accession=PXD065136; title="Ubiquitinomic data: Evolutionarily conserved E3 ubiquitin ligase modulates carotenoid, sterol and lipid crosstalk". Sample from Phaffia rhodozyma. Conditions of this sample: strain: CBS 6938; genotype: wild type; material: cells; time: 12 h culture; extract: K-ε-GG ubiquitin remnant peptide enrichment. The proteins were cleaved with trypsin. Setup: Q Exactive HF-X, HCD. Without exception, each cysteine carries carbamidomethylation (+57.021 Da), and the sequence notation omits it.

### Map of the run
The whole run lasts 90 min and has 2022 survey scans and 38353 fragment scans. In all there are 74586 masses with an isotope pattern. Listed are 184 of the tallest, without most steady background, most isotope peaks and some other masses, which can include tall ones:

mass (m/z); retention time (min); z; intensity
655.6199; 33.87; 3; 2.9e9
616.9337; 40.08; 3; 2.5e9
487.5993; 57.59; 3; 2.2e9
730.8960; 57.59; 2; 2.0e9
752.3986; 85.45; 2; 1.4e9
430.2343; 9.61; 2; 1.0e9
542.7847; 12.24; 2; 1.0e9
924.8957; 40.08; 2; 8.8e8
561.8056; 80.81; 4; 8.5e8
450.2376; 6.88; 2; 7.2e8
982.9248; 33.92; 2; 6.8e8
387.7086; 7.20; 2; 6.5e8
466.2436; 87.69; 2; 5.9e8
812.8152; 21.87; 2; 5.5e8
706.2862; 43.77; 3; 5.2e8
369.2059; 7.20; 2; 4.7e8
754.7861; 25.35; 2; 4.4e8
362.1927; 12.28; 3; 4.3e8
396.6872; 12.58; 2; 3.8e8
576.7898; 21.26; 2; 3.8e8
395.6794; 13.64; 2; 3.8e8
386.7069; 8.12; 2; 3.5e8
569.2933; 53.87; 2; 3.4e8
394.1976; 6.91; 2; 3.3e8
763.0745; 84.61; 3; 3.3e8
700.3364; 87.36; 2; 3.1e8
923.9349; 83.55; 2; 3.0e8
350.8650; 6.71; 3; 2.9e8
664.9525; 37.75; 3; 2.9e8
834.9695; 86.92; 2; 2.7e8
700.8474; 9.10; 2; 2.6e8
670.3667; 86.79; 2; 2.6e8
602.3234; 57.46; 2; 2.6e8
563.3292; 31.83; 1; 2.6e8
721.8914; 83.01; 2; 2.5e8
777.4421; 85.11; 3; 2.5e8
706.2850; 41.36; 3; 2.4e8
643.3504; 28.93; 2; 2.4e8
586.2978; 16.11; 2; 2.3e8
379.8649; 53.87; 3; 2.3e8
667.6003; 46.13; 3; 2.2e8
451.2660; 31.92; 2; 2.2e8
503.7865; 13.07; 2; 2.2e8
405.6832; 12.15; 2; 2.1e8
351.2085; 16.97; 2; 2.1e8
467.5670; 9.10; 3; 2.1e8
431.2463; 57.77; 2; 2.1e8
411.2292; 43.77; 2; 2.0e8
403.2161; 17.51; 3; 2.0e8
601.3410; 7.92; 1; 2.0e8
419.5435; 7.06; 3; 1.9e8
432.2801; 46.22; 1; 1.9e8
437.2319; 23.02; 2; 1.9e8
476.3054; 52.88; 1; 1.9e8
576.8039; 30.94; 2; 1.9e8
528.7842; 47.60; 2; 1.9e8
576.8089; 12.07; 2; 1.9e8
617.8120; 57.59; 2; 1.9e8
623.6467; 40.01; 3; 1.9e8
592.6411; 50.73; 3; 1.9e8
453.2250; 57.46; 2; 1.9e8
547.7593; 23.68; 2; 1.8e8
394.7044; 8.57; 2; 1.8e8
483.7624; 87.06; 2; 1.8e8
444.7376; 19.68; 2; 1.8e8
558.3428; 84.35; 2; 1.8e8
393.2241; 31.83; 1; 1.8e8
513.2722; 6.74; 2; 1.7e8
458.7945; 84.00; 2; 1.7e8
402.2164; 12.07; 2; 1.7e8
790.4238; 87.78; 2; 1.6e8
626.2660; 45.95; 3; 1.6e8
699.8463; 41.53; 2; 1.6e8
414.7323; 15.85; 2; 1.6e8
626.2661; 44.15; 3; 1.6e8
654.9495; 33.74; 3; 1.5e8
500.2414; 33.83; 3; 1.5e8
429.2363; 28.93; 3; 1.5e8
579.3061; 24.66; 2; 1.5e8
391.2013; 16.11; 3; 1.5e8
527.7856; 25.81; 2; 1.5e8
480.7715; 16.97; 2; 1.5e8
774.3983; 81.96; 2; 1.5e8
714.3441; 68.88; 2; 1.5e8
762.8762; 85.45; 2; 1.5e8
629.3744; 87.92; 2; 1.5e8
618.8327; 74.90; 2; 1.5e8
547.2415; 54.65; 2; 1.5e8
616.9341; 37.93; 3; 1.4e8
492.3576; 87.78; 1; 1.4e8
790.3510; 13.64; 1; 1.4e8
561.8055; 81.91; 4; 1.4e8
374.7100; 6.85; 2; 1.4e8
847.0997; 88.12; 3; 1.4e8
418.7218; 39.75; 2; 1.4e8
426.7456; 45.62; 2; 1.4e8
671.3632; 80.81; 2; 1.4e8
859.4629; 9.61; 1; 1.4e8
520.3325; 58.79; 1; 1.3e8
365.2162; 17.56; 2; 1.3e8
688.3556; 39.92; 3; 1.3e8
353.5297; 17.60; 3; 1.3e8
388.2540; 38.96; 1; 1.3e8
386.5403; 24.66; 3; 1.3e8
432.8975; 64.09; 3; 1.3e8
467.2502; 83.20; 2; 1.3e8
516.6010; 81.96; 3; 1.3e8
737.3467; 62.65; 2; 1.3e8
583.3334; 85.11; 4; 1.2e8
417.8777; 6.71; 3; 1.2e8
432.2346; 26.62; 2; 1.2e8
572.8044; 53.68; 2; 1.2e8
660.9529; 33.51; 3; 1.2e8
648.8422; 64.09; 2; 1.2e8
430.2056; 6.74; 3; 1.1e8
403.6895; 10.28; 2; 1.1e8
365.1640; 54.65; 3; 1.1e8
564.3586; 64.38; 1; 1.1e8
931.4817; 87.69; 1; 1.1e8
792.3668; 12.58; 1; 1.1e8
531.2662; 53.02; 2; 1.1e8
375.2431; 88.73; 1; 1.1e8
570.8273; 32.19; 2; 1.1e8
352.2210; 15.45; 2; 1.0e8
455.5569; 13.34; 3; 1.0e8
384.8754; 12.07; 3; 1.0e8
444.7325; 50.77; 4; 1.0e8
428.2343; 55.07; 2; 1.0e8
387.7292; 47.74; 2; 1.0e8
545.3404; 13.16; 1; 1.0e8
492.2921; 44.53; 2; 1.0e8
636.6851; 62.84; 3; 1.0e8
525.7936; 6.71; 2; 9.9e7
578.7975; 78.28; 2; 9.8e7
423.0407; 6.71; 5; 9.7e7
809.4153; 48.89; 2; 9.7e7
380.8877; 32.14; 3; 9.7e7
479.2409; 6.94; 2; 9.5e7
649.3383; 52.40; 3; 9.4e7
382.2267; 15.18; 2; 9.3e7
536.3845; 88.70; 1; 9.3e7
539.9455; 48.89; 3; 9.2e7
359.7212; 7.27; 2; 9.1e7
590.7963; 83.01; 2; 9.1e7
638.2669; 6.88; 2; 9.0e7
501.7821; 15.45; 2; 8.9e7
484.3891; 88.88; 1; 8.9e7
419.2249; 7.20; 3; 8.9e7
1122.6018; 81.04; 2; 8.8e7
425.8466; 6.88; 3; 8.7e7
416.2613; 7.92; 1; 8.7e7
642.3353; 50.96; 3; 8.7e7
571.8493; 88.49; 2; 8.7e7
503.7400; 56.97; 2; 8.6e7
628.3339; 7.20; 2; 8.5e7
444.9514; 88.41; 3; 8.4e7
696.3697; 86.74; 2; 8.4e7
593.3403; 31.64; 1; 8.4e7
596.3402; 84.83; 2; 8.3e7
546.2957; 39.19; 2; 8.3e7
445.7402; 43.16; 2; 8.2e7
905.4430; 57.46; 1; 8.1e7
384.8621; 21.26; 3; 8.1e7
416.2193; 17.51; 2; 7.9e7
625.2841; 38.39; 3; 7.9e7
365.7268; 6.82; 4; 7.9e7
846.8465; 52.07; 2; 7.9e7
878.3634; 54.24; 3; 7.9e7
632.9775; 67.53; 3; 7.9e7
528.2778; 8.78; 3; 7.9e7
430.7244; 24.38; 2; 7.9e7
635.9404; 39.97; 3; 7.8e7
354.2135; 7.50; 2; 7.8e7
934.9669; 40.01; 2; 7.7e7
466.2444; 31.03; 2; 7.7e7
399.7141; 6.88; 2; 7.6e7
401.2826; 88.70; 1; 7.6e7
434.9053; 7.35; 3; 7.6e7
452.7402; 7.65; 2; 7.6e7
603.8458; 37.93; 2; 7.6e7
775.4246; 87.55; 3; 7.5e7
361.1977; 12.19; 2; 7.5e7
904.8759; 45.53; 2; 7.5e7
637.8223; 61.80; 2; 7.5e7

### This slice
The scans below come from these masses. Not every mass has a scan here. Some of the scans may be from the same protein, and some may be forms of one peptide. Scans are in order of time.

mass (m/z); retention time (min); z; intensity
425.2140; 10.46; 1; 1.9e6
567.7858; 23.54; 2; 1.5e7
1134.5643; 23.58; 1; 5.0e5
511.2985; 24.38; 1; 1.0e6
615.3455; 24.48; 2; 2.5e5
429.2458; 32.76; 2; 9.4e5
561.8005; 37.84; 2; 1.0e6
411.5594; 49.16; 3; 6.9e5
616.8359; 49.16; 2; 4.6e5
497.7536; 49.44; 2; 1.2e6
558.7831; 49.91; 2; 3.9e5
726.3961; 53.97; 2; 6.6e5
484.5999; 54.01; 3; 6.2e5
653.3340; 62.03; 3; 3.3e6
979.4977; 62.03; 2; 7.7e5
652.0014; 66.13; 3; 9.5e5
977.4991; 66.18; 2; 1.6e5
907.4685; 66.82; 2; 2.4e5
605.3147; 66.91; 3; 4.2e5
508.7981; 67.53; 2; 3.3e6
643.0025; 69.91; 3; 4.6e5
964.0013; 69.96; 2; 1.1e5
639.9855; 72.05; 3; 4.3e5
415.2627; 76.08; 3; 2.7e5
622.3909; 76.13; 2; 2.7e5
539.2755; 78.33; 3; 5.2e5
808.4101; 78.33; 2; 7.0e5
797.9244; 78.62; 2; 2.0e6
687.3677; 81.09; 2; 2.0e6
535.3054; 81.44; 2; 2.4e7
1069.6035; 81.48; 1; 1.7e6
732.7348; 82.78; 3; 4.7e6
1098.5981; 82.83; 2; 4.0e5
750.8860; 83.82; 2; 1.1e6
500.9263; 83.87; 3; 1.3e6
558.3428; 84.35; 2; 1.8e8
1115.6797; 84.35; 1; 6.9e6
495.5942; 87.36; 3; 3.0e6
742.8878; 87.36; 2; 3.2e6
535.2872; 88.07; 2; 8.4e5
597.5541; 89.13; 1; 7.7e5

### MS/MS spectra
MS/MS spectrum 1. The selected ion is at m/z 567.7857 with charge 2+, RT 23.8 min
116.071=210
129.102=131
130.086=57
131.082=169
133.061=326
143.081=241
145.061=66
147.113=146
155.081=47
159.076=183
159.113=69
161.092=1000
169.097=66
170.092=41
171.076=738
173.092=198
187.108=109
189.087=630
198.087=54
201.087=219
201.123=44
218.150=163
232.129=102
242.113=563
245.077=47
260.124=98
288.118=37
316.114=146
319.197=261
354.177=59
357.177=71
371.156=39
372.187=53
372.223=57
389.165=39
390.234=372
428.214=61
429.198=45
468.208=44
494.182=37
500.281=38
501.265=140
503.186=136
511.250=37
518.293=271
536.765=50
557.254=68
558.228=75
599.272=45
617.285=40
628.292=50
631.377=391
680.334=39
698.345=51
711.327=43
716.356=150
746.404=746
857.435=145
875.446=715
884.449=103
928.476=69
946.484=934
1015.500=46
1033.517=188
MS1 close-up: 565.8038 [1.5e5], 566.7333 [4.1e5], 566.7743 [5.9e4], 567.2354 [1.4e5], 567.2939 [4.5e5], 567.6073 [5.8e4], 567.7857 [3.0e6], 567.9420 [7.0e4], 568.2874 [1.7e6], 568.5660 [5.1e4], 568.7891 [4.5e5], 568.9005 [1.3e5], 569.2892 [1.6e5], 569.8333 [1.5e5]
Marked peaks:
129.102 y1-18
130.086 y1-17
131.082 internal SA-28
147.113 y1
155.081 internal AT-18
159.076 internal SA
161.092 a2
171.076 b2-18
173.092 internal AT
189.087 b2
201.087 internal AE
201.123 y2-17
218.150 y2
232.129 a3
242.113 b3-18
245.077 internal ED
260.124 b3
288.118 internal SAE
316.114 internal AED
319.197 y3
357.177 internal DLQ
371.156 b4-18
372.187 internal QATA
372.223 y4-18
389.165 b4
390.234 y4
428.214 internal DLQA
429.198 internal AEDL
500.281 y5-18
501.265 y5-17
518.293 y5
599.272 b6-18
631.377 y6
746.404 y7
857.435 y8-18
875.446 y8
928.476 y9-18
946.484 y9
1015.500 y10-18
1033.517 y10
Proposed peptide: TSAEDLQATAK
ID confidence: 0.99
Next best: none in contention
Source protein: 5-methyltetrahydropteroyltriglutamate--homocysteine S-methyltransferase (A0A0F7SQW7, Phaffia rhodozyma)

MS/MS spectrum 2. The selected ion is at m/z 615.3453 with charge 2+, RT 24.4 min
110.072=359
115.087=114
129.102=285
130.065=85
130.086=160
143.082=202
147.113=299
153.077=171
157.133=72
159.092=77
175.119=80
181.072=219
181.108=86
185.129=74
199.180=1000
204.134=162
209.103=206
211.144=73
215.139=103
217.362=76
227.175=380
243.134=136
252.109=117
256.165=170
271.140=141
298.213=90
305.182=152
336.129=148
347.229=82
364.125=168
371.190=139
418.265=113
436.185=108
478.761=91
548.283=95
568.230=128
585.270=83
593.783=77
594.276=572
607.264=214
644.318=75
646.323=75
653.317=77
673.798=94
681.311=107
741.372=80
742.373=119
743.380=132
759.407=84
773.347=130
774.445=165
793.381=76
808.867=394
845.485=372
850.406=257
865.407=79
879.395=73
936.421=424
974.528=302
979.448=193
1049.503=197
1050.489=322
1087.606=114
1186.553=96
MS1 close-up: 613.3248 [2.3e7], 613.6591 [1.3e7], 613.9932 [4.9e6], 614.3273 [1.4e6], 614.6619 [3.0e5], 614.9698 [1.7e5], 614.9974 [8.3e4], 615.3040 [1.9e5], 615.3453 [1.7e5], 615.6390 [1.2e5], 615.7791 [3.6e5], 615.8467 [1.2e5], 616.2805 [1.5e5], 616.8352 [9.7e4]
Marked peaks:
115.087 a2
129.102 y1-18
130.086 y1-17
143.082 b2
147.113 y1
256.165 b3
347.229 y3
418.265 y4
478.761 y8-18^2+
774.445 y6
845.485 y7
974.528 y8
1087.606 y9
Proposed peptide: AALEANK[+114.0429]ASIK
ID confidence: 0.99
Next best: none in contention
Source protein: 5-methyltetrahydropteroyltriglutamate--homocysteine S-methyltransferase (A0A0F7SQW7, Phaffia rhodozyma)

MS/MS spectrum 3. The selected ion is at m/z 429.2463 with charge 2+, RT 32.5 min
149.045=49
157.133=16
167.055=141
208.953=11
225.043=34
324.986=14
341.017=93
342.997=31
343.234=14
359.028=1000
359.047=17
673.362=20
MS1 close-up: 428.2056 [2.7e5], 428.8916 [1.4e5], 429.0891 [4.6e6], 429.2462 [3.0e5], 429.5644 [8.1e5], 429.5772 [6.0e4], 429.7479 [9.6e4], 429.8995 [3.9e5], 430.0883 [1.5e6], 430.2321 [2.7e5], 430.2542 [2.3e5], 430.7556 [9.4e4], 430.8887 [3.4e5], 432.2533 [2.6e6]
Marked peaks:
157.133 a2
673.362 y7
Proposed peptide: AIAALGADR
ID confidence: 0.60
Next best: none in contention
Source protein: 5-methyltetrahydropteroyltriglutamate--homocysteine S-methyltransferase (A0A0F7SQW7, Phaffia rhodozyma), if the peptide is right

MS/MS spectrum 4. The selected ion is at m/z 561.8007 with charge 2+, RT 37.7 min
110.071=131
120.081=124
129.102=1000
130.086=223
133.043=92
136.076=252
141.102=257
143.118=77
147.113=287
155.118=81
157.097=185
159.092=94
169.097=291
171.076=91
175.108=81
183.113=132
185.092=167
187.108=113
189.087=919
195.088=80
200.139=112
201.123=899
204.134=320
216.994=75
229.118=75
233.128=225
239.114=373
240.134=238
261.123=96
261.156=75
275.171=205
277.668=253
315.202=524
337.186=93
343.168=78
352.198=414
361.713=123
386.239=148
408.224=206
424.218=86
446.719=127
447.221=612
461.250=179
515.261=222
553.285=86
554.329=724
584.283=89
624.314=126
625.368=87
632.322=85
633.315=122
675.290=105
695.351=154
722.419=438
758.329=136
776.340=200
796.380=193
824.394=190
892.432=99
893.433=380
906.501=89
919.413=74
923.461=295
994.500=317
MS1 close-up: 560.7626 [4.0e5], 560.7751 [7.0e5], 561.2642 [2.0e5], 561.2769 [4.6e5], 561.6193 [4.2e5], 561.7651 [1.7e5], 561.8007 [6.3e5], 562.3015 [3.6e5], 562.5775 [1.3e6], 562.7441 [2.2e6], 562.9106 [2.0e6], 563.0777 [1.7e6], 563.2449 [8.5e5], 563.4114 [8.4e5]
Marked peaks:
129.102 y1-18
130.086 y1-17
136.076 Imm-Y
147.113 y1
159.092 Imm-W
183.113 b2-17
187.108 y2-17
200.139 b2
204.134 y2
275.171 y3
461.250 y4
553.285 parent-17^2+
624.314 y5
695.351 y6
824.394 y7
923.461 y8
994.500 y9
Proposed peptide: KAVEAYWAGK
ID confidence: 0.99
Next best: none in contention
Source protein: 5-methyltetrahydropteroyltriglutamate--homocysteine S-methyltransferase (A0A0F7SQW7, Phaffia rhodozyma)
Looks chimeric with: THLYCTPSPAPAAPAK, 3+, precursor 561.28. Ions: b2 239.114, y3 315.202, b3 352.198, y4 386.239, b4 515.261, y6 554.329, y7 625.368, b5 675.290, y8 722.419, b6 776.340, y10 906.501

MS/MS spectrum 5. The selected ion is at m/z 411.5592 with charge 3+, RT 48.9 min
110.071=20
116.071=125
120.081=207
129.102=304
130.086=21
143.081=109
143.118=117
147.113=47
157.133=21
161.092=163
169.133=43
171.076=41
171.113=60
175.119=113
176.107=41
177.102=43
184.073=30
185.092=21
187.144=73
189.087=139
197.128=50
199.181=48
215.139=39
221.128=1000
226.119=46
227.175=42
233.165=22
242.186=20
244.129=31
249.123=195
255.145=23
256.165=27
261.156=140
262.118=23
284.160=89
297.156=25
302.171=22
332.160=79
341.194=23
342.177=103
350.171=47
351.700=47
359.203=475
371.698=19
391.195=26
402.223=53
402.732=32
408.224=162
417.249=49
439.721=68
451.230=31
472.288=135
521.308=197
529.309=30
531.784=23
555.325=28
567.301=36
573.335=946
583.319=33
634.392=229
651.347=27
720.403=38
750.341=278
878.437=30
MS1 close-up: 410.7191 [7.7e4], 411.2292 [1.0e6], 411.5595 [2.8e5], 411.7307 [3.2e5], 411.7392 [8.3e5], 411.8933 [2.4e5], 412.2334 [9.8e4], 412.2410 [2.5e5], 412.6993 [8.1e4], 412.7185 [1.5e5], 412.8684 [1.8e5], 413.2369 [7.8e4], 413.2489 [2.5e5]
Marked peaks:
120.081 Imm-F
143.118 a2
171.113 b2
175.119 y1
226.119 y3^2+
233.165 b5-18^2+
439.721 y7^2+
451.230 y3
531.784 y9^2+
567.301 y10^2+
750.341 y6
878.437 y7
Proposed peptide: VAAIKPSDFER
ID confidence: 0.99
Next best: none in contention
Source protein: 5-methyltetrahydropteroyltriglutamate--homocysteine S-methyltransferase (A0A0F7SQW7, Phaffia rhodozyma)
Looks chimeric with: STLLFNK, 2+, precursor 411.74. Ions: y1 147.113, b2 189.087, y2 261.156, b3 302.171, y3 408.224, y4 521.308, y5 634.392

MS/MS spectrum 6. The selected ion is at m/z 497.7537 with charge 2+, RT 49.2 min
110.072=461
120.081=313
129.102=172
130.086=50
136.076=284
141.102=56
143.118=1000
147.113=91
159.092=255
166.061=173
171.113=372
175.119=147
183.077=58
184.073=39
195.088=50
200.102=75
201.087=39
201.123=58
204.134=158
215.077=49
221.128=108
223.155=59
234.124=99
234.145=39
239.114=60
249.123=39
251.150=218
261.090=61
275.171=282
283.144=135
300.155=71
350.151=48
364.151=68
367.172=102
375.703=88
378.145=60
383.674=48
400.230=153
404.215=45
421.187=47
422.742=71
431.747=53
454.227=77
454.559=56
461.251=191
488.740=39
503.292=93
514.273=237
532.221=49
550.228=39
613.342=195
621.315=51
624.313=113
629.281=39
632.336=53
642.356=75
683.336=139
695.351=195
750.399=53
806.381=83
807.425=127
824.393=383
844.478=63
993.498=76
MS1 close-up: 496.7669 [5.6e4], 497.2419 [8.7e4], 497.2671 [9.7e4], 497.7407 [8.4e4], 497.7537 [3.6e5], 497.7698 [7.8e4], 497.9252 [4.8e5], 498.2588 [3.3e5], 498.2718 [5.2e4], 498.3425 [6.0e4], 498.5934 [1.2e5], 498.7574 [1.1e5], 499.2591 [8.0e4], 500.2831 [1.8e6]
Against scan 4, this peptide measures about 128.09 Da lighter. The peaks in common include that scan's y1, y2, y3, y4, y5, y6 and y7.
Marked peaks:
129.102 y1-18
130.086 y1-17
136.076 Imm-Y
143.118 a2
147.113 y1
159.092 Imm-W
171.113 b2
183.077 internal EA-18
201.087 internal EA
204.134 y2
275.171 y3
300.155 b3
350.151 internal YW
364.151 internal EAY
421.187 internal AYW
461.251 y4
550.228 internal EAYW
624.313 y5
695.351 y6
806.381 y7-18
824.393 y7
Proposed peptide: AVEAYWAGK
ID confidence: 0.99
Next best: none in contention
Source protein: 5-methyltetrahydropteroyltriglutamate--homocysteine S-methyltransferase (A0A0F7SQW7, Phaffia rhodozyma)
Looks chimeric with: IHTFWGHVNPQR, 3+, precursor 497.92. Ions: y1 175.119, b2 251.150, y3 400.230, y4 514.273, y5 613.342, y6 750.399, y7 807.425, y8 993.498

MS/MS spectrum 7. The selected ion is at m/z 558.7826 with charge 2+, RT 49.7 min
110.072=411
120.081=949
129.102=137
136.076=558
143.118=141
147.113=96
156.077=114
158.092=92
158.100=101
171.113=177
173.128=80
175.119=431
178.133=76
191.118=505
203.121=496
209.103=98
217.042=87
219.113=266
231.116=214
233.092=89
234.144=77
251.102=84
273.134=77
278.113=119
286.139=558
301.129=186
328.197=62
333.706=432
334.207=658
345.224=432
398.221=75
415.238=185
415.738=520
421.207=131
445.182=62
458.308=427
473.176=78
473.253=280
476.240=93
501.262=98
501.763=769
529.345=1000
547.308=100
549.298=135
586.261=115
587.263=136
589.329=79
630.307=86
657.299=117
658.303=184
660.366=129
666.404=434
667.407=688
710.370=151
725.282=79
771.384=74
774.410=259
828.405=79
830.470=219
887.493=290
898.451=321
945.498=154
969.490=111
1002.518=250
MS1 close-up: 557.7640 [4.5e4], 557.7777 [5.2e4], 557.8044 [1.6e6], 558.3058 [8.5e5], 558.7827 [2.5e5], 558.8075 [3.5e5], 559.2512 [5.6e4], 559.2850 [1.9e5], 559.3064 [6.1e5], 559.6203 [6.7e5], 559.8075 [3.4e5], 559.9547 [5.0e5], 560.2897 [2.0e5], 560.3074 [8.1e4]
Marked peaks:
120.081 Imm-F
129.102 y1-18
136.076 Imm-Y
147.113 y1
191.118 a2
219.113 b2
234.144 y2
476.240 y9-18^2+
547.308 y5
710.370 y6
898.451 y8
969.490 y9
Proposed peptide: FASTYAELSK
ID confidence: 0.85
Next best: none in contention
Source protein: 5-methyltetrahydropteroyltriglutamate--homocysteine S-methyltransferase (A0A0F7SQW7, Phaffia rhodozyma)

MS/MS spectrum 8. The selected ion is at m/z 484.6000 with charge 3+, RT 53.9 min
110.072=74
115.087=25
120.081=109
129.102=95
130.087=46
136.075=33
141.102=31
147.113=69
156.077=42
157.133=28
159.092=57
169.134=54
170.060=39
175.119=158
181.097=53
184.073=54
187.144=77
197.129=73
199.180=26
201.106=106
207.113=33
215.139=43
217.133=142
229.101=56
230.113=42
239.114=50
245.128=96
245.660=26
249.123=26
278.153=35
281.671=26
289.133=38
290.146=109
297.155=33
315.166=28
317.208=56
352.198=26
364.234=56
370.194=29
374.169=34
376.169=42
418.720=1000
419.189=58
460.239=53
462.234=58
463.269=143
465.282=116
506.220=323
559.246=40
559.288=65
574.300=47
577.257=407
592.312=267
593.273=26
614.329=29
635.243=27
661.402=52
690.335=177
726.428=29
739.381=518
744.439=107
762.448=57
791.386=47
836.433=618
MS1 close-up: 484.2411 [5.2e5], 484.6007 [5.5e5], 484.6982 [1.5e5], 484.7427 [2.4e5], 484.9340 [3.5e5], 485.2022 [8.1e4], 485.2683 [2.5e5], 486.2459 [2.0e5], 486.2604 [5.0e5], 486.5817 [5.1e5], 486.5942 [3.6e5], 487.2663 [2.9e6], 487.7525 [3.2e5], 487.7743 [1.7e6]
Marked peaks:
110.072 Imm-H
175.119 y1
199.180 a2
281.671 b5^2+
289.133 y5^2+
290.146 y2
352.198 internal LHT
364.234 b3
419.189 y3
465.282 b4
506.220 y4
559.246 y5-18
577.257 y5
661.402 b6
690.335 y6
744.439 b7-18
762.448 b7
791.386 y7
Proposed peptide: LLHTPVTLASEDR
ID confidence: 0.99
Next best: none in contention
Source protein: 5-methyltetrahydropteroyltriglutamate--homocysteine S-methyltransferase (A0A0F7SQW7, Phaffia rhodozyma)

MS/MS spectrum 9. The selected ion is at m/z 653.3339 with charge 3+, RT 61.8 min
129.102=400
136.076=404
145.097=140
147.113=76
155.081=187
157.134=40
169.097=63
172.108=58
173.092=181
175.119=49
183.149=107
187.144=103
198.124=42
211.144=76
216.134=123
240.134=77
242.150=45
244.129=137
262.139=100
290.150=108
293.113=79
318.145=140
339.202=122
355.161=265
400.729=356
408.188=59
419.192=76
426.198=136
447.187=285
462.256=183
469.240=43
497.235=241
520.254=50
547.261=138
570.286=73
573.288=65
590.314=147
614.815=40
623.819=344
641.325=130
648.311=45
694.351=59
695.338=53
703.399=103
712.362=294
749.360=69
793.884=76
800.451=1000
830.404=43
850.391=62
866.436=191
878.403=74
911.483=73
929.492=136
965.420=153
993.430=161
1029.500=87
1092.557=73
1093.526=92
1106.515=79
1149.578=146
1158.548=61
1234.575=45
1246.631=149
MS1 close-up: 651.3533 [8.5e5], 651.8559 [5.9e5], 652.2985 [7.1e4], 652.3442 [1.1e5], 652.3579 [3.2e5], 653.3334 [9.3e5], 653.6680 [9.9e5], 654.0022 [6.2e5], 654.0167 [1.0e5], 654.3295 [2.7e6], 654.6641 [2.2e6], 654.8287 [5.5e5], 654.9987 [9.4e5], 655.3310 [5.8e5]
Marked peaks:
129.102 y1-18
136.076 Imm-Y
147.113 y1
155.081 internal PG
169.097 internal PA
183.149 internal PL-28
198.124 b2-18
211.144 internal PL
216.134 b2
240.134 internal PAA
242.150 internal LQ
244.129 y2-18
262.139 y2
293.113 internal YE
318.145 internal PGY
339.202 internal PLQ
355.161 internal PAAD
400.729 y7^2+
426.198 internal PAADA
447.187 internal PGYE
462.256 y4
497.235 internal PAADAA
570.286 b6
573.288 y5-17
590.314 y5
614.815 y11-18^2+
623.819 y11^2+
641.325 b7
694.351 b8-18
695.338 b8-17
703.399 y6
712.362 b8
800.451 y7
866.436 b10
911.483 y8-18
929.492 y8
1029.500 b11
1092.557 y9
1149.578 y10
1158.548 b12
1246.631 y11
Proposed peptide: SKPAADAAPGYEPLQSLDK
ID confidence: 0.99
Next best: none in contention
Source protein: 5-methyltetrahydropteroyltriglutamate--homocysteine S-methyltransferase (A0A0F7SQW7, Phaffia rhodozyma)

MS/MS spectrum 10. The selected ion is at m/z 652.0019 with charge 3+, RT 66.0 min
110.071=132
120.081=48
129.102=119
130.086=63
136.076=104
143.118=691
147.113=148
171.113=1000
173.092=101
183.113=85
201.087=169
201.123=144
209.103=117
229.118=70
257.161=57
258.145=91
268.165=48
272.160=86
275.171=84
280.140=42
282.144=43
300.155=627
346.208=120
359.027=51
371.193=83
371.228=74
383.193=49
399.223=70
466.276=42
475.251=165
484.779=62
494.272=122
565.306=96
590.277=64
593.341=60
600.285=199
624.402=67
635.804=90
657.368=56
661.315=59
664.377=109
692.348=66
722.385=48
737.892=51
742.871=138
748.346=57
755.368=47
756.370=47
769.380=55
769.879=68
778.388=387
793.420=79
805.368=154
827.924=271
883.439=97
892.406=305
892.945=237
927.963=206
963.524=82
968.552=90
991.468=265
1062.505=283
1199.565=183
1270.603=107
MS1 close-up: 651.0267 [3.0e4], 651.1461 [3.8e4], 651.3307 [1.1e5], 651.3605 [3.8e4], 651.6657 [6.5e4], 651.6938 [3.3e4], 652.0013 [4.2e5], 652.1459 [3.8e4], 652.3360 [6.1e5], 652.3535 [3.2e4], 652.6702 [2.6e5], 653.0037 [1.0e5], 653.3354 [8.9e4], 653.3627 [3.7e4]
Marked peaks:
110.071 Imm-H
129.102 y1-18
130.086 y1-17
143.118 a2
147.113 y1
171.113 b2
173.092 internal AT
201.087 internal AE
201.123 internal EV-28
209.103 internal AH
229.118 internal EV
257.161 y2-18
258.145 y2-17
272.160 a3
275.171 y2
280.140 internal AHA
282.144 b3-18
300.155 b3
346.208 y3
371.193 internal AEVA
371.228 a4
399.223 b4
475.251 y4
590.277 y5
600.285 y12^2+
635.804 y13^2+
661.315 y6
692.348 y14^2+
742.871 y15^2+
748.346 y7
769.380 y16-18^2+
769.879 y16-17^2+
778.388 y16^2+
805.368 y8
827.924 y17^2+
883.439 y18-18^2+
892.406 y9
927.963 y19^2+
963.524 b10
991.468 y10
1062.505 y11
1199.565 y12
1270.603 y13
Proposed peptide: VAEVATLAHAVSGSADEAQK
ID confidence: 0.99
Next best: none in contention
Source protein: 5-methyltetrahydropteroyltriglutamate--homocysteine S-methyltransferase (A0A0F7SQW7, Phaffia rhodozyma)

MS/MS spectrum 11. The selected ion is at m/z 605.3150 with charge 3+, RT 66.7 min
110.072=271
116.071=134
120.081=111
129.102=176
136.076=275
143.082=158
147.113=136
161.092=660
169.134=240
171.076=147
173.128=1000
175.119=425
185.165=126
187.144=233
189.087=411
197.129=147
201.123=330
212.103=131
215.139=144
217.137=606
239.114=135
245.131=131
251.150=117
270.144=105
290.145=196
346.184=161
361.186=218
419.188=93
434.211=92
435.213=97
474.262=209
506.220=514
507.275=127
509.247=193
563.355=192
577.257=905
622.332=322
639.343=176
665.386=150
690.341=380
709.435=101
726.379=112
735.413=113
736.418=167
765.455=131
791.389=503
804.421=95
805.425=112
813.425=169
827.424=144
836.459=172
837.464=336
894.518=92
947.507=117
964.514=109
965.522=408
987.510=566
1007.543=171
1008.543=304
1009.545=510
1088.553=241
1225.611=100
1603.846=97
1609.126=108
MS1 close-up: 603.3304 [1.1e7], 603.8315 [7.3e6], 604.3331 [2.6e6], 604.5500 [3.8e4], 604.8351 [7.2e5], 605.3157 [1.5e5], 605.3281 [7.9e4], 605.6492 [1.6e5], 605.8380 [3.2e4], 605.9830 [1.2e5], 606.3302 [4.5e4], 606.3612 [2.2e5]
Relative to scan 8, this peptide measures about 362.14 Da heavier. The peaks in common include that scan's y1, y2, y3, y4, y5, y6 and y7. Shifted by that mass: that scan's b3 to 726.379 (b7 here), b4 to 827.424 (b8 here).
Marked peaks:
110.072 Imm-H
161.092 a2
171.076 b2-18
175.119 y1
189.087 b2
290.145 y2
419.188 y3
506.220 y4
577.257 y5
690.341 y6
726.379 b7
791.389 y7
804.421 y15-18^2+
813.425 y15^2+
827.424 b8
987.510 y9
1088.553 y10
1225.611 y11
Proposed peptide: TSSSLLHTPVTLASEDR
ID confidence: 0.99
Next best: none in contention
Source protein: 5-methyltetrahydropteroyltriglutamate--homocysteine S-methyltransferase (A0A0F7SQW7, Phaffia rhodozyma)

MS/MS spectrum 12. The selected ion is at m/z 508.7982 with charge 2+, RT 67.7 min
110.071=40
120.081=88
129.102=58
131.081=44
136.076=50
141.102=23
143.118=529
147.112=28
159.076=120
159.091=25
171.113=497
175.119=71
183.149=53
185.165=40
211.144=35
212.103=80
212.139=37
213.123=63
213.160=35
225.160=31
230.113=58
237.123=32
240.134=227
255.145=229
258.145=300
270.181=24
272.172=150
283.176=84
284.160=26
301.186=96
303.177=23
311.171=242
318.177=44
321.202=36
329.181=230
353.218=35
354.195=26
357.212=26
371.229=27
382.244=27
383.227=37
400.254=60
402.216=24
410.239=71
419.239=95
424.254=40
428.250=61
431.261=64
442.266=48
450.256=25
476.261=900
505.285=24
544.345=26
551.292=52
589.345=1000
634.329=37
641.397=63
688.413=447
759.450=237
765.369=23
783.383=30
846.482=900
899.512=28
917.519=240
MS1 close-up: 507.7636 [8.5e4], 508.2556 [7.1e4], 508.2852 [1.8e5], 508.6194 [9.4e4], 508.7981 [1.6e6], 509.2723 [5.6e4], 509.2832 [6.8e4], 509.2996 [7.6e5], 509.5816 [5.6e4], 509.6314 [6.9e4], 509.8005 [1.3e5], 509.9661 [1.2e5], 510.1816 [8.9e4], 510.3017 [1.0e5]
Marked peaks:
120.081 Imm-F
131.081 internal AS-28
143.118 a2
159.076 internal AS
171.113 b2
175.119 y1
185.165 internal VL-28
212.103 internal ASA-18
213.160 internal VL
230.113 internal ASA
240.134 b3-18
255.145 y2-17
258.145 b3
270.181 internal VLG
272.172 y2
301.186 a4
311.171 b4-18
329.181 b4
371.229 internal SAVL
400.254 a5
402.216 y3-17
410.239 b5-18
419.239 y3
428.250 b5
450.256 y9-18^2+
476.261 y4
589.345 y5
688.413 y6
759.450 y7
846.482 y8
899.512 y9-18
917.519 y9
Proposed peptide: VASAVLGFPR
ID confidence: 0.99
Next best: none in contention
Source protein: 5-methyltetrahydropteroyltriglutamate--homocysteine S-methyltransferase (A0A0F7SQW7, Phaffia rhodozyma)

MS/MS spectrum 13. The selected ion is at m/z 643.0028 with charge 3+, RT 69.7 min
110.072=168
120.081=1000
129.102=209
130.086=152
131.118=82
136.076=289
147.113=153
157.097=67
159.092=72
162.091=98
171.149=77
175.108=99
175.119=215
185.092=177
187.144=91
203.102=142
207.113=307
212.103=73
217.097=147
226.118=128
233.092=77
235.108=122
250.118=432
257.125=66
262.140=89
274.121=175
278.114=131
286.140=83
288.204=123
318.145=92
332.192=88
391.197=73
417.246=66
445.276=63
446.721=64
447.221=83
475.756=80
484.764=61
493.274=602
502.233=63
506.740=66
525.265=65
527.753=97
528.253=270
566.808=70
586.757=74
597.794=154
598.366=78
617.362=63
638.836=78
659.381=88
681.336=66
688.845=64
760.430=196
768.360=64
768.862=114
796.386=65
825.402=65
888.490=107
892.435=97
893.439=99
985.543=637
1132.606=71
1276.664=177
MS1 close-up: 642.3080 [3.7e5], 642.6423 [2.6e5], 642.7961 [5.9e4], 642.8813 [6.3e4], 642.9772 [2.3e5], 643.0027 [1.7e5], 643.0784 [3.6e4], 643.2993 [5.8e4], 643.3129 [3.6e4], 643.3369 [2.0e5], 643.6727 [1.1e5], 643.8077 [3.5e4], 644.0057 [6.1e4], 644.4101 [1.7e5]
Marked peaks:
120.081 Imm-F
175.108 internal TT-28
175.119 y1
185.092 internal TT-18
203.102 internal TT
207.113 a2
217.097 b2-18
226.118 internal PQ
235.108 b2
288.204 y2
318.145 b3-18
417.246 y3
484.764 y7-17^2+
493.274 y7^2+
566.808 y8^2+
638.836 y10^2+
659.381 y4
760.430 y5
888.490 y6
985.543 y7
1132.606 y8
1276.664 y10
Proposed peptide: FSTTTIGSFPQTK[+114.0429]EIR
ID confidence: 0.99
Next best: none in contention
Source protein: 5-methyltetrahydropteroyltriglutamate--homocysteine S-methyltransferase (A0A0F7SQW7, Phaffia rhodozyma)

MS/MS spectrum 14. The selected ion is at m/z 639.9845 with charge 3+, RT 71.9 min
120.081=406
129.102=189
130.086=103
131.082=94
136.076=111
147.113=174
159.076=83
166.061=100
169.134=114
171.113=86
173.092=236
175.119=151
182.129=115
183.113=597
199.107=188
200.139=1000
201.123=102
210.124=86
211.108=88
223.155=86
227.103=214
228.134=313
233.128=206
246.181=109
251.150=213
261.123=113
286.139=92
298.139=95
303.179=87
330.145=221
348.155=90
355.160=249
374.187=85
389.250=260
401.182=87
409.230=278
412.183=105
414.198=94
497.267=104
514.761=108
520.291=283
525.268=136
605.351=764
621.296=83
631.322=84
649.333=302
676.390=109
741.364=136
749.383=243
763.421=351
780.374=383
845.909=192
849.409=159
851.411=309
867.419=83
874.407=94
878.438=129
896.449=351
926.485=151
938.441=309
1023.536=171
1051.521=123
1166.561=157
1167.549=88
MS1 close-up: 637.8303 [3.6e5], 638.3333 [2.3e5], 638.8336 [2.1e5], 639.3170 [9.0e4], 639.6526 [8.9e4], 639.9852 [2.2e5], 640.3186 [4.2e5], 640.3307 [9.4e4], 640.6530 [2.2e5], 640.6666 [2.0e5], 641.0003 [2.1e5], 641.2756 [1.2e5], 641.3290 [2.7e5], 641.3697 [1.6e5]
Marked peaks:
129.102 y1-18
130.086 y1-17
147.113 y1
200.139 a2
210.124 b2-18
211.108 b2-17
228.134 b2
286.139 internal GID
355.160 internal PEQ
389.250 y2
412.183 internal PEQG
414.198 internal QGID
520.291 y3
525.268 internal PEQGI
621.296 b6-18
631.322 y4-18
649.333 y4
780.374 y5
845.909 y14^2+
849.409 b8-18
851.411 y6
867.419 b8
938.441 y7
1051.521 y8
1166.561 y9
Proposed peptide: QVPEQGIDLSAMEMK[+114.0429]K
ID confidence: 0.99
Next best: none in contention
Source protein: 5-methyltetrahydropteroyltriglutamate--homocysteine S-methyltransferase (A0A0F7SQW7, Phaffia rhodozyma)

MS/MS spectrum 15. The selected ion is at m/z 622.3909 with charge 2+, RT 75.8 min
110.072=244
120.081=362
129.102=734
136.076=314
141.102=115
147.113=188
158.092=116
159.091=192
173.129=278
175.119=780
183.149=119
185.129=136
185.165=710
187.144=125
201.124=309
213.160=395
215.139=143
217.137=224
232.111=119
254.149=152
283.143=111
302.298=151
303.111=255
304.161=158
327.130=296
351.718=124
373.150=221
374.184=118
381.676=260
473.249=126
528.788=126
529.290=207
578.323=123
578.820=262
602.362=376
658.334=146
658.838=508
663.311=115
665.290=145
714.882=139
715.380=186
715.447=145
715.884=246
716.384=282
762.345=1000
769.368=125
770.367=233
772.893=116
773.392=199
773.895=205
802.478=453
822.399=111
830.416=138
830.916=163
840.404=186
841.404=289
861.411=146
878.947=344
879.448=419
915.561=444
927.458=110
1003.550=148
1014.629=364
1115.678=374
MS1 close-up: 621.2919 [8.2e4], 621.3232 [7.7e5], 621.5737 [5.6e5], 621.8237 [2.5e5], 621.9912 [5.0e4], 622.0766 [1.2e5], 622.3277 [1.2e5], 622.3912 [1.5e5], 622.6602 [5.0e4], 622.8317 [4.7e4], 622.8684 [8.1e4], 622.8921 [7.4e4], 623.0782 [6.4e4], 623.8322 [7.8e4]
Marked peaks:
158.092 y1-17
175.119 y1
602.362 y6
715.447 y7
802.478 y8
915.561 y9
1014.629 y10
1115.678 y11
Proposed peptide: KTVLSLGLISGR
ID confidence: 0.99
Next best: none in contention
Source protein: 5-methyltetrahydropteroyltriglutamate--homocysteine S-methyltransferase (A0A0F7SQW7, Phaffia rhodozyma)

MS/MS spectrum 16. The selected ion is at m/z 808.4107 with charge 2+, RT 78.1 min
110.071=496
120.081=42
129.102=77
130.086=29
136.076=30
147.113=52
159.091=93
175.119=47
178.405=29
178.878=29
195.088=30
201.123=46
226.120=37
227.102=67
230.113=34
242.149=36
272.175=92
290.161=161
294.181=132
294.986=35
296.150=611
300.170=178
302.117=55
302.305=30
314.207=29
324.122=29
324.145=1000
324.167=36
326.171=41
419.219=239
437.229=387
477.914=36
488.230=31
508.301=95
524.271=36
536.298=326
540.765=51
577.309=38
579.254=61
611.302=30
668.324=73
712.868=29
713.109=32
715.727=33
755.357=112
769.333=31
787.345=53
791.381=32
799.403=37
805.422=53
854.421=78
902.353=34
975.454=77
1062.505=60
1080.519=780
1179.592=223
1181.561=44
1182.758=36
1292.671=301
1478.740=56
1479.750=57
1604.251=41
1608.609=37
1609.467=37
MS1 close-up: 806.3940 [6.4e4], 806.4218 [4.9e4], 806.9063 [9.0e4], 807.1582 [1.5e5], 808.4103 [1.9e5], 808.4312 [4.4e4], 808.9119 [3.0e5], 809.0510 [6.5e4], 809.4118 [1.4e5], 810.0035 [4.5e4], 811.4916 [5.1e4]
Marked peaks:
110.071 Imm-H
120.081 Imm-F
129.102 y1-18
130.086 y1-17
147.113 y1
159.091 Imm-W
227.102 internal PE
272.175 internal WI-28
294.181 y2
296.150 a2
300.170 internal WI
324.145 b2
326.171 internal VPE
419.219 b3-18
437.229 b3
508.301 a4
524.271 y4
536.298 b4
540.765 y10^2+
611.302 y5
668.324 y6
755.357 y7
799.403 parent-18^2+
854.421 y8
1062.505 y10-18
1080.519 y10
1179.592 y11
1292.671 y12
1478.740 y13
1479.750 y13 13C
Proposed peptide: HWIVPEVSGSTEFK
ID confidence: 0.99
Next best: none in contention
Source protein: 5-methyltetrahydropteroyltriglutamate--homocysteine S-methyltransferase (A0A0F7SQW7, Phaffia rhodozyma)

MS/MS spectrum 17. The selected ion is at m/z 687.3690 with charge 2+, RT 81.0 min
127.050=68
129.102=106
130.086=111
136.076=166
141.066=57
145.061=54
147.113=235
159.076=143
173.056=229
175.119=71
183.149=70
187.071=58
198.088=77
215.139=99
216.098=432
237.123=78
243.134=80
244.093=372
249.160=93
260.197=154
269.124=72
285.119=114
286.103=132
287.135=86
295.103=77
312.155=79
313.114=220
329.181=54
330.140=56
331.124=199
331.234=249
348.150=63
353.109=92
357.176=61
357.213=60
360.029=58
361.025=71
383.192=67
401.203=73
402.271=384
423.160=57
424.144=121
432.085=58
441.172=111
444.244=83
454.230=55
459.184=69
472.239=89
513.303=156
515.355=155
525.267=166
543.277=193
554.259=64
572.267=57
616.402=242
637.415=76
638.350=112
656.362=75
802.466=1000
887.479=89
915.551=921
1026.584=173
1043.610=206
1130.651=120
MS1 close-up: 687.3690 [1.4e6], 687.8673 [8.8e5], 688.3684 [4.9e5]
Marked peaks:
129.102 y1-18
130.086 y1-17
141.066 internal AS-18
145.061 a2
147.113 y1
159.076 internal AS
173.056 b2
187.071 internal DA
215.139 internal TI
216.098 a3
244.093 b3
260.197 y2
269.124 internal ASQ-18
287.135 internal ASQ
313.114 b4-18
329.181 internal SQL
331.124 b4
331.234 y3
357.176 internal QLD
357.213 internal ATIA
401.203 internal LDAT
402.271 y4
441.172 b5-18
459.184 b5
513.303 y10-18^2+
515.355 y5
554.259 b6-18
572.267 b6
616.402 y6
802.466 y8
915.551 y9
1026.584 y10-17
1043.610 y10
1130.651 y11
Proposed peptide: GDASQLDATIAAIK
ID confidence: 0.99
Next best: none in contention
Source protein: 5-methyltetrahydropteroyltriglutamate--homocysteine S-methyltransferase (A0A0F7SQW7, Phaffia rhodozyma)

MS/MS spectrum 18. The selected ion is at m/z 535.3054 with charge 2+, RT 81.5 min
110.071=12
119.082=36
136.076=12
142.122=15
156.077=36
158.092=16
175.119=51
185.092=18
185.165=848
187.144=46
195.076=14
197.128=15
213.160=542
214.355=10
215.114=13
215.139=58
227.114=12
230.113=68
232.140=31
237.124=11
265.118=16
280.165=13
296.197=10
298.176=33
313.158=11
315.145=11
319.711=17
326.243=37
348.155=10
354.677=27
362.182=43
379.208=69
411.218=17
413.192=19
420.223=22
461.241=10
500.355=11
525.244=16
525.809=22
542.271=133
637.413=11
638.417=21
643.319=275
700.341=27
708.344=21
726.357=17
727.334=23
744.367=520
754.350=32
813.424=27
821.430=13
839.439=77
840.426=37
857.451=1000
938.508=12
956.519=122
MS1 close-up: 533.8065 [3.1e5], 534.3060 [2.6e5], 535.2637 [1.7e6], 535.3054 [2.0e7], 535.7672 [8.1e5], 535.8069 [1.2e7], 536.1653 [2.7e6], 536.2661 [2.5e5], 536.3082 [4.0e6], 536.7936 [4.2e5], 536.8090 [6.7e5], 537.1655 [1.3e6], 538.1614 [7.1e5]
Marked peaks:
136.076 Imm-Y
158.092 y1-17
175.119 y1
185.165 a2
187.144 internal LT-28
197.128 internal LT-18
213.160 b2
215.114 y2-17
215.139 internal LT
232.140 y2
237.124 internal TY-28
265.118 internal TY
313.158 y5-18^2+
326.243 b3
362.182 y3-17
379.208 y3
420.223 y7-18^2+
525.244 y4-17
542.271 y4
643.319 y5
726.357 y6-18
727.334 y6-17
744.367 y6
839.439 y7-18
840.426 y7-17
857.451 y7
938.508 y8-18
956.519 y8
Proposed peptide: IVLTTYFGR
ID confidence: 0.99
Next best: none in contention
Source protein: 5-methyltetrahydropteroyltriglutamate--homocysteine S-methyltransferase (A0A0F7SQW7, Phaffia rhodozyma)

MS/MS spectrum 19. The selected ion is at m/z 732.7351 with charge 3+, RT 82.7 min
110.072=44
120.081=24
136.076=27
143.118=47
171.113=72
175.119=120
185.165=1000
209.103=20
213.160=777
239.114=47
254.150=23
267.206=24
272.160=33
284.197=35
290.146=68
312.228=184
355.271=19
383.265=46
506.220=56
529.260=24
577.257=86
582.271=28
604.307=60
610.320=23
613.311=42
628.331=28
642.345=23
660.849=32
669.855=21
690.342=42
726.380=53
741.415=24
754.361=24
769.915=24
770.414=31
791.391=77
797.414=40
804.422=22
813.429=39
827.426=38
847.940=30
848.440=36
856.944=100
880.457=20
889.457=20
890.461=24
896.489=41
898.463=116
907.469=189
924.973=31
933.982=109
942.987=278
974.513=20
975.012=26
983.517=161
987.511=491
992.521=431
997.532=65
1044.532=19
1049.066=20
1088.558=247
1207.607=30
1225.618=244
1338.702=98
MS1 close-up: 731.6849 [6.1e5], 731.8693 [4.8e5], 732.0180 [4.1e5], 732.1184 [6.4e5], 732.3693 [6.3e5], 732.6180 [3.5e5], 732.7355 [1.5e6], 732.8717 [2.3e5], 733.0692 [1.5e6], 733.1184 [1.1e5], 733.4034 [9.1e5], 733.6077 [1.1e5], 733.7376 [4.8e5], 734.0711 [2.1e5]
Against scan 11, this peptide measures about 382.26 Da heavier. The peaks in common include that scan's y4, y5, y6, y7, y9, y10, y11 and y15^2+.
Marked peaks:
110.072 Imm-H
143.118 internal VA-28
171.113 internal VA
175.119 y1
185.165 a2
213.160 b2
239.114 internal HT
254.150 internal VAT-18
272.160 internal VAT
284.197 internal IVA
290.146 y2
312.228 b3
355.271 a4
383.265 b4
506.220 y4
577.257 y5
604.307 y11-18^2+
613.311 y11^2+
660.849 y12-18^2+
669.855 y12^2+
690.342 y6
769.915 y14^2+
770.414 y14^2+ 13C
791.391 y7
804.422 y15-18^2+
813.429 y15^2+
847.940 y16-18^2+
848.440 y16-18^2+ 13C
856.944 y16^2+
890.461 y8
898.463 y17-18^2+
907.469 y17^2+
933.982 y18-18^2+
942.987 y18^2+
983.517 y19-18^2+
987.511 y9
992.521 y19^2+
1049.066 y20^2+
1088.558 y10
1207.607 y11-18
1225.618 y11
1338.702 y12
Proposed peptide: VIVATSSSLLHTPVTLASEDR
ID confidence: 0.99
Next best: none in contention
Source protein: 5-methyltetrahydropteroyltriglutamate--homocysteine S-methyltransferase (A0A0F7SQW7, Phaffia rhodozyma)

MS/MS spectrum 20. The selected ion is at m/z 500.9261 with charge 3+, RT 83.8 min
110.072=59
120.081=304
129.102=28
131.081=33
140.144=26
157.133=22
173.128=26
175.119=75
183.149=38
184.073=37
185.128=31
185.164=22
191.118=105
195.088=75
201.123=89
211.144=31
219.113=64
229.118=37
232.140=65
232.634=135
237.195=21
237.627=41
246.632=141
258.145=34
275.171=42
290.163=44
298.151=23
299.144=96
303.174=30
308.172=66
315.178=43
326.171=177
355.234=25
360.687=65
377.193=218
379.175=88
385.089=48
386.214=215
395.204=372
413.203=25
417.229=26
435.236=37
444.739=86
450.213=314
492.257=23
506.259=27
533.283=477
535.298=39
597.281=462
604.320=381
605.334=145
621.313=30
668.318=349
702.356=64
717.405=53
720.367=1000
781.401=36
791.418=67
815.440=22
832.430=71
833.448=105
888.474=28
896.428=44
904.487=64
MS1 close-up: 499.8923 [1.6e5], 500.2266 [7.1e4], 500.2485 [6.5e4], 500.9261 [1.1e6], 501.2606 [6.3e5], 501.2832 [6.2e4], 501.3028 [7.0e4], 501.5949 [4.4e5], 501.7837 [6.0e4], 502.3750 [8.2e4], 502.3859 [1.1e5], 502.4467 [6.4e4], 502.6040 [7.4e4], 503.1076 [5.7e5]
Marked peaks:
110.072 Imm-H
120.081 Imm-F
157.133 internal IA-28
173.128 internal LS-28
175.119 y1
183.149 internal PL-28
185.128 internal IA
191.118 internal AF-28
195.088 b2
201.123 internal LS
211.144 internal PL
219.113 internal AF
229.118 internal LD
232.140 y2
237.627 b5-18^2+
246.632 b5^2+
258.145 internal GLS
290.163 b3-18
299.144 y5^2+
303.174 b6^2+
308.172 b3
315.178 y3-64
326.171 internal PLD
360.687 b7^2+
377.193 b4-18
379.175 y3
386.214 y4-64
395.204 b4
413.203 internal SPLD
417.229 b8^2+
450.213 y4
492.257 b5
533.283 y5-64
597.281 y5
604.320 y6-64
605.334 b6
668.318 y6
702.356 b7-18
717.405 y7-64
720.367 b7
781.401 y7
815.440 b8-18
832.430 y8-64
833.448 b8
896.428 y8
904.487 b9
Proposed peptide: HGLSPLDIAFAM[+15.9949]GR
ID confidence: 0.99
Next best: none in contention
Source protein: 5-methyltetrahydropteroyltriglutamate--homocysteine S-methyltransferase (A0A0F7SQW7, Phaffia rhodozyma)

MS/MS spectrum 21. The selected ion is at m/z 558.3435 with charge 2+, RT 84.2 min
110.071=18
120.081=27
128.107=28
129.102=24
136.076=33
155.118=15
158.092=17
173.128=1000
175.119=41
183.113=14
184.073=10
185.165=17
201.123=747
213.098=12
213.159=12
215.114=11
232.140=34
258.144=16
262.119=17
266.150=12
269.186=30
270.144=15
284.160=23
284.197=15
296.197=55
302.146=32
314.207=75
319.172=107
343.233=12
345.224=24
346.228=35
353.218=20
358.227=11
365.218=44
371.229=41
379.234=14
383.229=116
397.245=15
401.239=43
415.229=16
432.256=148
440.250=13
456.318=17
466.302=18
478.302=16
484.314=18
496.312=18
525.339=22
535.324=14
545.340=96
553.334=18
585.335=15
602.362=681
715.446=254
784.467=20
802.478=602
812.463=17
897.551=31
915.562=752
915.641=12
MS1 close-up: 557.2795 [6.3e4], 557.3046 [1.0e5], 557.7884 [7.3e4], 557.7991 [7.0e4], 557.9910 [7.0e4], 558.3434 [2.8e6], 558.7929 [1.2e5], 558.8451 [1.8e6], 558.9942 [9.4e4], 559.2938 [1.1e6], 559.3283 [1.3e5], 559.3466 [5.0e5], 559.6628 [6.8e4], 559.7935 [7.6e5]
Against scan 15, this peptide measures about 128.09 Da lighter. Shared peaks include scan 15's y1, y6, y7, y8 and y9.
Marked peaks:
158.092 y1-17
173.128 a2
175.119 y1
183.113 b2-18
185.165 internal VL-28
201.123 b2
213.159 internal VL
215.114 y2-17
232.140 y2
258.144 internal SLG
284.197 internal LGL
296.197 b3-18
302.146 y3-17
314.207 b3
319.172 y3
358.227 y7^2+
371.229 internal LSLG
383.229 b4-18
401.239 b4
415.229 y4-17
432.256 y4
496.312 b5-18
545.340 y5
553.334 b6-18
585.335 y6-17
602.362 y6
715.446 y7
784.467 y8-18
802.478 y8
897.551 y9-18
915.562 y9
Proposed peptide: TVLSLGLISGR
ID confidence: 0.99
Next best: none in contention
Source protein: 5-methyltetrahydropteroyltriglutamate--homocysteine S-methyltransferase (A0A0F7SQW7, Phaffia rhodozyma)

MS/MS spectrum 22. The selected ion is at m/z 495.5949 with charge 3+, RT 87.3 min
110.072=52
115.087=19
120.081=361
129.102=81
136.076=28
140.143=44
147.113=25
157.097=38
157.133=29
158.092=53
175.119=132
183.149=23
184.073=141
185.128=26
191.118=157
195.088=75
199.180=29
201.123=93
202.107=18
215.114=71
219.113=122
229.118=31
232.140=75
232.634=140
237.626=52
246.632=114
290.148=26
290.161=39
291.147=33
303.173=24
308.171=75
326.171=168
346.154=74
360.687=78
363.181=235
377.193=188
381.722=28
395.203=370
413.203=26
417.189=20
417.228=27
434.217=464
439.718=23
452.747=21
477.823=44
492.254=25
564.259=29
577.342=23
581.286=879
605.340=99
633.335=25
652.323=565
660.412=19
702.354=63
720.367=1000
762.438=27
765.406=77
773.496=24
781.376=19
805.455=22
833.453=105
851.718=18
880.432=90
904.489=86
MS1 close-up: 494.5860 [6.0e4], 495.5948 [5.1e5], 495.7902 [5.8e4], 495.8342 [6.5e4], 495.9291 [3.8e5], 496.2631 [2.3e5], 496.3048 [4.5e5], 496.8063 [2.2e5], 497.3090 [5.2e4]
Against scan 20, the neutral mass is about 15.99 Da lighter. Recurring here: scan 20's b6^2+, b7, b7^2+, b8, b8^2+, b9, y1 and y2. Shifted by that mass, divided by the ion's charge: scan 20's y3 to 363.181, y4 to 434.217, y5 to 581.286, y5^2+ to 291.147, y6 to 652.323.
Marked peaks:
110.072 Imm-H
120.081 Imm-F
157.133 internal IA-28
158.092 y1-17
175.119 y1
185.128 internal IA
191.118 internal AF-28
195.088 b2
201.123 internal LS
215.114 y2-17
219.113 internal AF
229.118 internal LD
232.140 y2
237.626 b5-18^2+
246.632 b5^2+
290.148 internal AFA
290.161 b3-18
291.147 y5^2+
303.173 b6^2+
308.171 b3
326.171 internal PLD
346.154 y3-17
360.687 b7^2+
363.181 y3
377.193 b4-18
395.203 b4
413.203 internal SPLD
417.189 y4-17
417.228 b8^2+
434.217 y4
452.747 b9^2+
492.254 b5
564.259 y5-17
577.342 a6
581.286 y5
605.340 b6
652.323 y6
702.354 b7-18
720.367 b7
765.406 y7
805.455 a8
833.453 b8
880.432 y8
904.489 b9
Proposed peptide: HGLSPLDIAFAMGR
ID confidence: 0.99
Next best: none in contention
Source protein: 5-methyltetrahydropteroyltriglutamate--homocysteine S-methyltransferase (A0A0F7SQW7, Phaffia rhodozyma)

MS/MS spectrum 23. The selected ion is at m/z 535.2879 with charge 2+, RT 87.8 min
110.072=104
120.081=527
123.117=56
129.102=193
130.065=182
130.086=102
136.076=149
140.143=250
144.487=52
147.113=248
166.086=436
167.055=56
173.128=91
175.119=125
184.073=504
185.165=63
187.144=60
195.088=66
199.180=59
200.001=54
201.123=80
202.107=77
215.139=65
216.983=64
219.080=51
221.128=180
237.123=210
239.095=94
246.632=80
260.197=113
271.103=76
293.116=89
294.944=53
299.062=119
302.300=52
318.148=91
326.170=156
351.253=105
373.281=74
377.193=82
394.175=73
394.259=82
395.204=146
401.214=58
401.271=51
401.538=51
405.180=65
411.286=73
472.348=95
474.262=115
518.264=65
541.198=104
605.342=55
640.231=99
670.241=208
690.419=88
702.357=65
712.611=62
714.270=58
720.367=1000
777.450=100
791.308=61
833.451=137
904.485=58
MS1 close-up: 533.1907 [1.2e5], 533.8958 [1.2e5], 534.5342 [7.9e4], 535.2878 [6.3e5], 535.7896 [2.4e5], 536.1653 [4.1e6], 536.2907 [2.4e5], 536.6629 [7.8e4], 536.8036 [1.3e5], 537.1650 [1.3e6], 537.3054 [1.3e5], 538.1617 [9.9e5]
Compared with scan 22, this peptide measures about 415.20 Da lighter. Shared peaks include scan 22's b2, b4, b5^2+, b6, b7, b8 and b9. Shifted by that mass: that scan's y5 to 166.086 (y1 here), y6 to 237.123 (y2 here).
Marked peaks:
110.072 Imm-H
120.081 Imm-F
166.086 y1
195.088 b2
237.123 y2
246.632 b5^2+
326.170 internal PLD
377.193 b4-18
395.204 b4
605.342 b6
702.357 b7-18
720.367 b7
833.451 b8
904.485 b9
Proposed peptide: HGLSPLDIAF
ID confidence: 0.99
Next best: none in contention
Source protein: 5-methyltetrahydropteroyltriglutamate--homocysteine S-methyltransferase (A0A0F7SQW7, Phaffia rhodozyma)

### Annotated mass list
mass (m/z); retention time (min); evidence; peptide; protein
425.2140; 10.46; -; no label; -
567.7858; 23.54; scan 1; TSAEDLQATAK; 5-methyltetrahydropteroyltriglutamate--homocysteine S-methyltransferase (A0A0F7SQW7)
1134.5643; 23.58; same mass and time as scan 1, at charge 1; TSAEDLQATAK; 5-methyltetrahydropteroyltriglutamate--homocysteine S-methyltransferase (A0A0F7SQW7)
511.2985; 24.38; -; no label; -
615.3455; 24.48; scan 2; AALEANK[+114.0429]ASIK; 5-methyltetrahydropteroyltriglutamate--homocysteine S-methyltransferase (A0A0F7SQW7)
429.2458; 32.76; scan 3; AIAALGADR (uncertain); 5-methyltetrahydropteroyltriglutamate--homocysteine S-methyltransferase (A0A0F7SQW7), if the peptide is right
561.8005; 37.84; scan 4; KAVEAYWAGK; 5-methyltetrahydropteroyltriglutamate--homocysteine S-methyltransferase (A0A0F7SQW7)
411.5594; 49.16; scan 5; VAAIKPSDFER; 5-methyltetrahydropteroyltriglutamate--homocysteine S-methyltransferase (A0A0F7SQW7)
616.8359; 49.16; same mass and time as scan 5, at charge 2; VAAIKPSDFER; 5-methyltetrahydropteroyltriglutamate--homocysteine S-methyltransferase (A0A0F7SQW7)
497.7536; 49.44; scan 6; AVEAYWAGK; 5-methyltetrahydropteroyltriglutamate--homocysteine S-methyltransferase (A0A0F7SQW7)
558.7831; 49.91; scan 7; FASTYAELSK; 5-methyltetrahydropteroyltriglutamate--homocysteine S-methyltransferase (A0A0F7SQW7)
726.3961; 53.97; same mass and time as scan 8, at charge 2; LLHTPVTLASEDR; 5-methyltetrahydropteroyltriglutamate--homocysteine S-methyltransferase (A0A0F7SQW7)
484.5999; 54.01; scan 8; LLHTPVTLASEDR; 5-methyltetrahydropteroyltriglutamate--homocysteine S-methyltransferase (A0A0F7SQW7)
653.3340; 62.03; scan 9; SKPAADAAPGYEPLQSLDK; 5-methyltetrahydropteroyltriglutamate--homocysteine S-methyltransferase (A0A0F7SQW7)
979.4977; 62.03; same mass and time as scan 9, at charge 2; SKPAADAAPGYEPLQSLDK; 5-methyltetrahydropteroyltriglutamate--homocysteine S-methyltransferase (A0A0F7SQW7)
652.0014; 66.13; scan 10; VAEVATLAHAVSGSADEAQK; 5-methyltetrahydropteroyltriglutamate--homocysteine S-methyltransferase (A0A0F7SQW7)
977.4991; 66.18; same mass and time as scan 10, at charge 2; VAEVATLAHAVSGSADEAQK; 5-methyltetrahydropteroyltriglutamate--homocysteine S-methyltransferase (A0A0F7SQW7)
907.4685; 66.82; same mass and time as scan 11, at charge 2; TSSSLLHTPVTLASEDR; 5-methyltetrahydropteroyltriglutamate--homocysteine S-methyltransferase (A0A0F7SQW7)
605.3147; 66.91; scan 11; TSSSLLHTPVTLASEDR; 5-methyltetrahydropteroyltriglutamate--homocysteine S-methyltransferase (A0A0F7SQW7)
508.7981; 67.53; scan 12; VASAVLGFPR; 5-methyltetrahydropteroyltriglutamate--homocysteine S-methyltransferase (A0A0F7SQW7)
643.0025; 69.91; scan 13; FSTTTIGSFPQTK[+114.0429]EIR; 5-methyltetrahydropteroyltriglutamate--homocysteine S-methyltransferase (A0A0F7SQW7)
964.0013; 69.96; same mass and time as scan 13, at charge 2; FSTTTIGSFPQTK[+114.0429]EIR; 5-methyltetrahydropteroyltriglutamate--homocysteine S-methyltransferase (A0A0F7SQW7)
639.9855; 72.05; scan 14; QVPEQGIDLSAMEMK[+114.0429]K; 5-methyltetrahydropteroyltriglutamate--homocysteine S-methyltransferase (A0A0F7SQW7)
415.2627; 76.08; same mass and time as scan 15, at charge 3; KTVLSLGLISGR; 5-methyltetrahydropteroyltriglutamate--homocysteine S-methyltransferase (A0A0F7SQW7)
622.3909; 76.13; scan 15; KTVLSLGLISGR; 5-methyltetrahydropteroyltriglutamate--homocysteine S-methyltransferase (A0A0F7SQW7)
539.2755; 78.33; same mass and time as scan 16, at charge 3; HWIVPEVSGSTEFK; 5-methyltetrahydropteroyltriglutamate--homocysteine S-methyltransferase (A0A0F7SQW7)
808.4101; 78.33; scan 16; HWIVPEVSGSTEFK; 5-methyltetrahydropteroyltriglutamate--homocysteine S-methyltransferase (A0A0F7SQW7)
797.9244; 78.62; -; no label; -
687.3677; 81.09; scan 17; GDASQLDATIAAIK; 5-methyltetrahydropteroyltriglutamate--homocysteine S-methyltransferase (A0A0F7SQW7)
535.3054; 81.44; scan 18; IVLTTYFGR; 5-methyltetrahydropteroyltriglutamate--homocysteine S-methyltransferase (A0A0F7SQW7)
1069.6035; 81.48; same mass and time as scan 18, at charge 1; IVLTTYFGR; 5-methyltetrahydropteroyltriglutamate--homocysteine S-methyltransferase (A0A0F7SQW7)
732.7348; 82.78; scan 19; VIVATSSSLLHTPVTLASEDR; 5-methyltetrahydropteroyltriglutamate--homocysteine S-methyltransferase (A0A0F7SQW7)
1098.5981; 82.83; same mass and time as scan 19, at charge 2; VIVATSSSLLHTPVTLASEDR; 5-methyltetrahydropteroyltriglutamate--homocysteine S-methyltransferase (A0A0F7SQW7)
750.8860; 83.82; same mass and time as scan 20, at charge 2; HGLSPLDIAFAM[+15.9949]GR; 5-methyltetrahydropteroyltriglutamate--homocysteine S-methyltransferase (A0A0F7SQW7)
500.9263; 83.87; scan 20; HGLSPLDIAFAM[+15.9949]GR; 5-methyltetrahydropteroyltriglutamate--homocysteine S-methyltransferase (A0A0F7SQW7)
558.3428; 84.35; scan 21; TVLSLGLISGR; 5-methyltetrahydropteroyltriglutamate--homocysteine S-methyltransferase (A0A0F7SQW7)
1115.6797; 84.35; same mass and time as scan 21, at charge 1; TVLSLGLISGR; 5-methyltetrahydropteroyltriglutamate--homocysteine S-methyltransferase (A0A0F7SQW7)
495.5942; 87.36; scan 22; HGLSPLDIAFAMGR; 5-methyltetrahydropteroyltriglutamate--homocysteine S-methyltransferase (A0A0F7SQW7)
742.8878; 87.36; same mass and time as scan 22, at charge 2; HGLSPLDIAFAMGR; 5-methyltetrahydropteroyltriglutamate--homocysteine S-methyltransferase (A0A0F7SQW7)
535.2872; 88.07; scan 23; HGLSPLDIAF; 5-methyltetrahydropteroyltriglutamate--homocysteine S-methyltransferase (A0A0F7SQW7)
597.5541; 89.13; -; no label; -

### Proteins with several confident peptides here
- Scans 1, 2, 4, 5, 6, 7, 8, 9, 10, 11, 12, 13, 14, 15, 16, 17, 18, 19, 20, 21, 22 and 23: 21 peptides of 5-methyltetrahydropteroyltriglutamate--homocysteine S-methyltransferase (A0A0F7SQW7, Phaffia rhodozyma). These scans cover residues 2-11, 20-40, 86-99, 102-117, 124-137, 171-189, 228-237, 242-250, 274-287, 290-301, 327-347, 363-393, 410-420 and 440-455 of its 772 residues. Scan 3 may belong here too.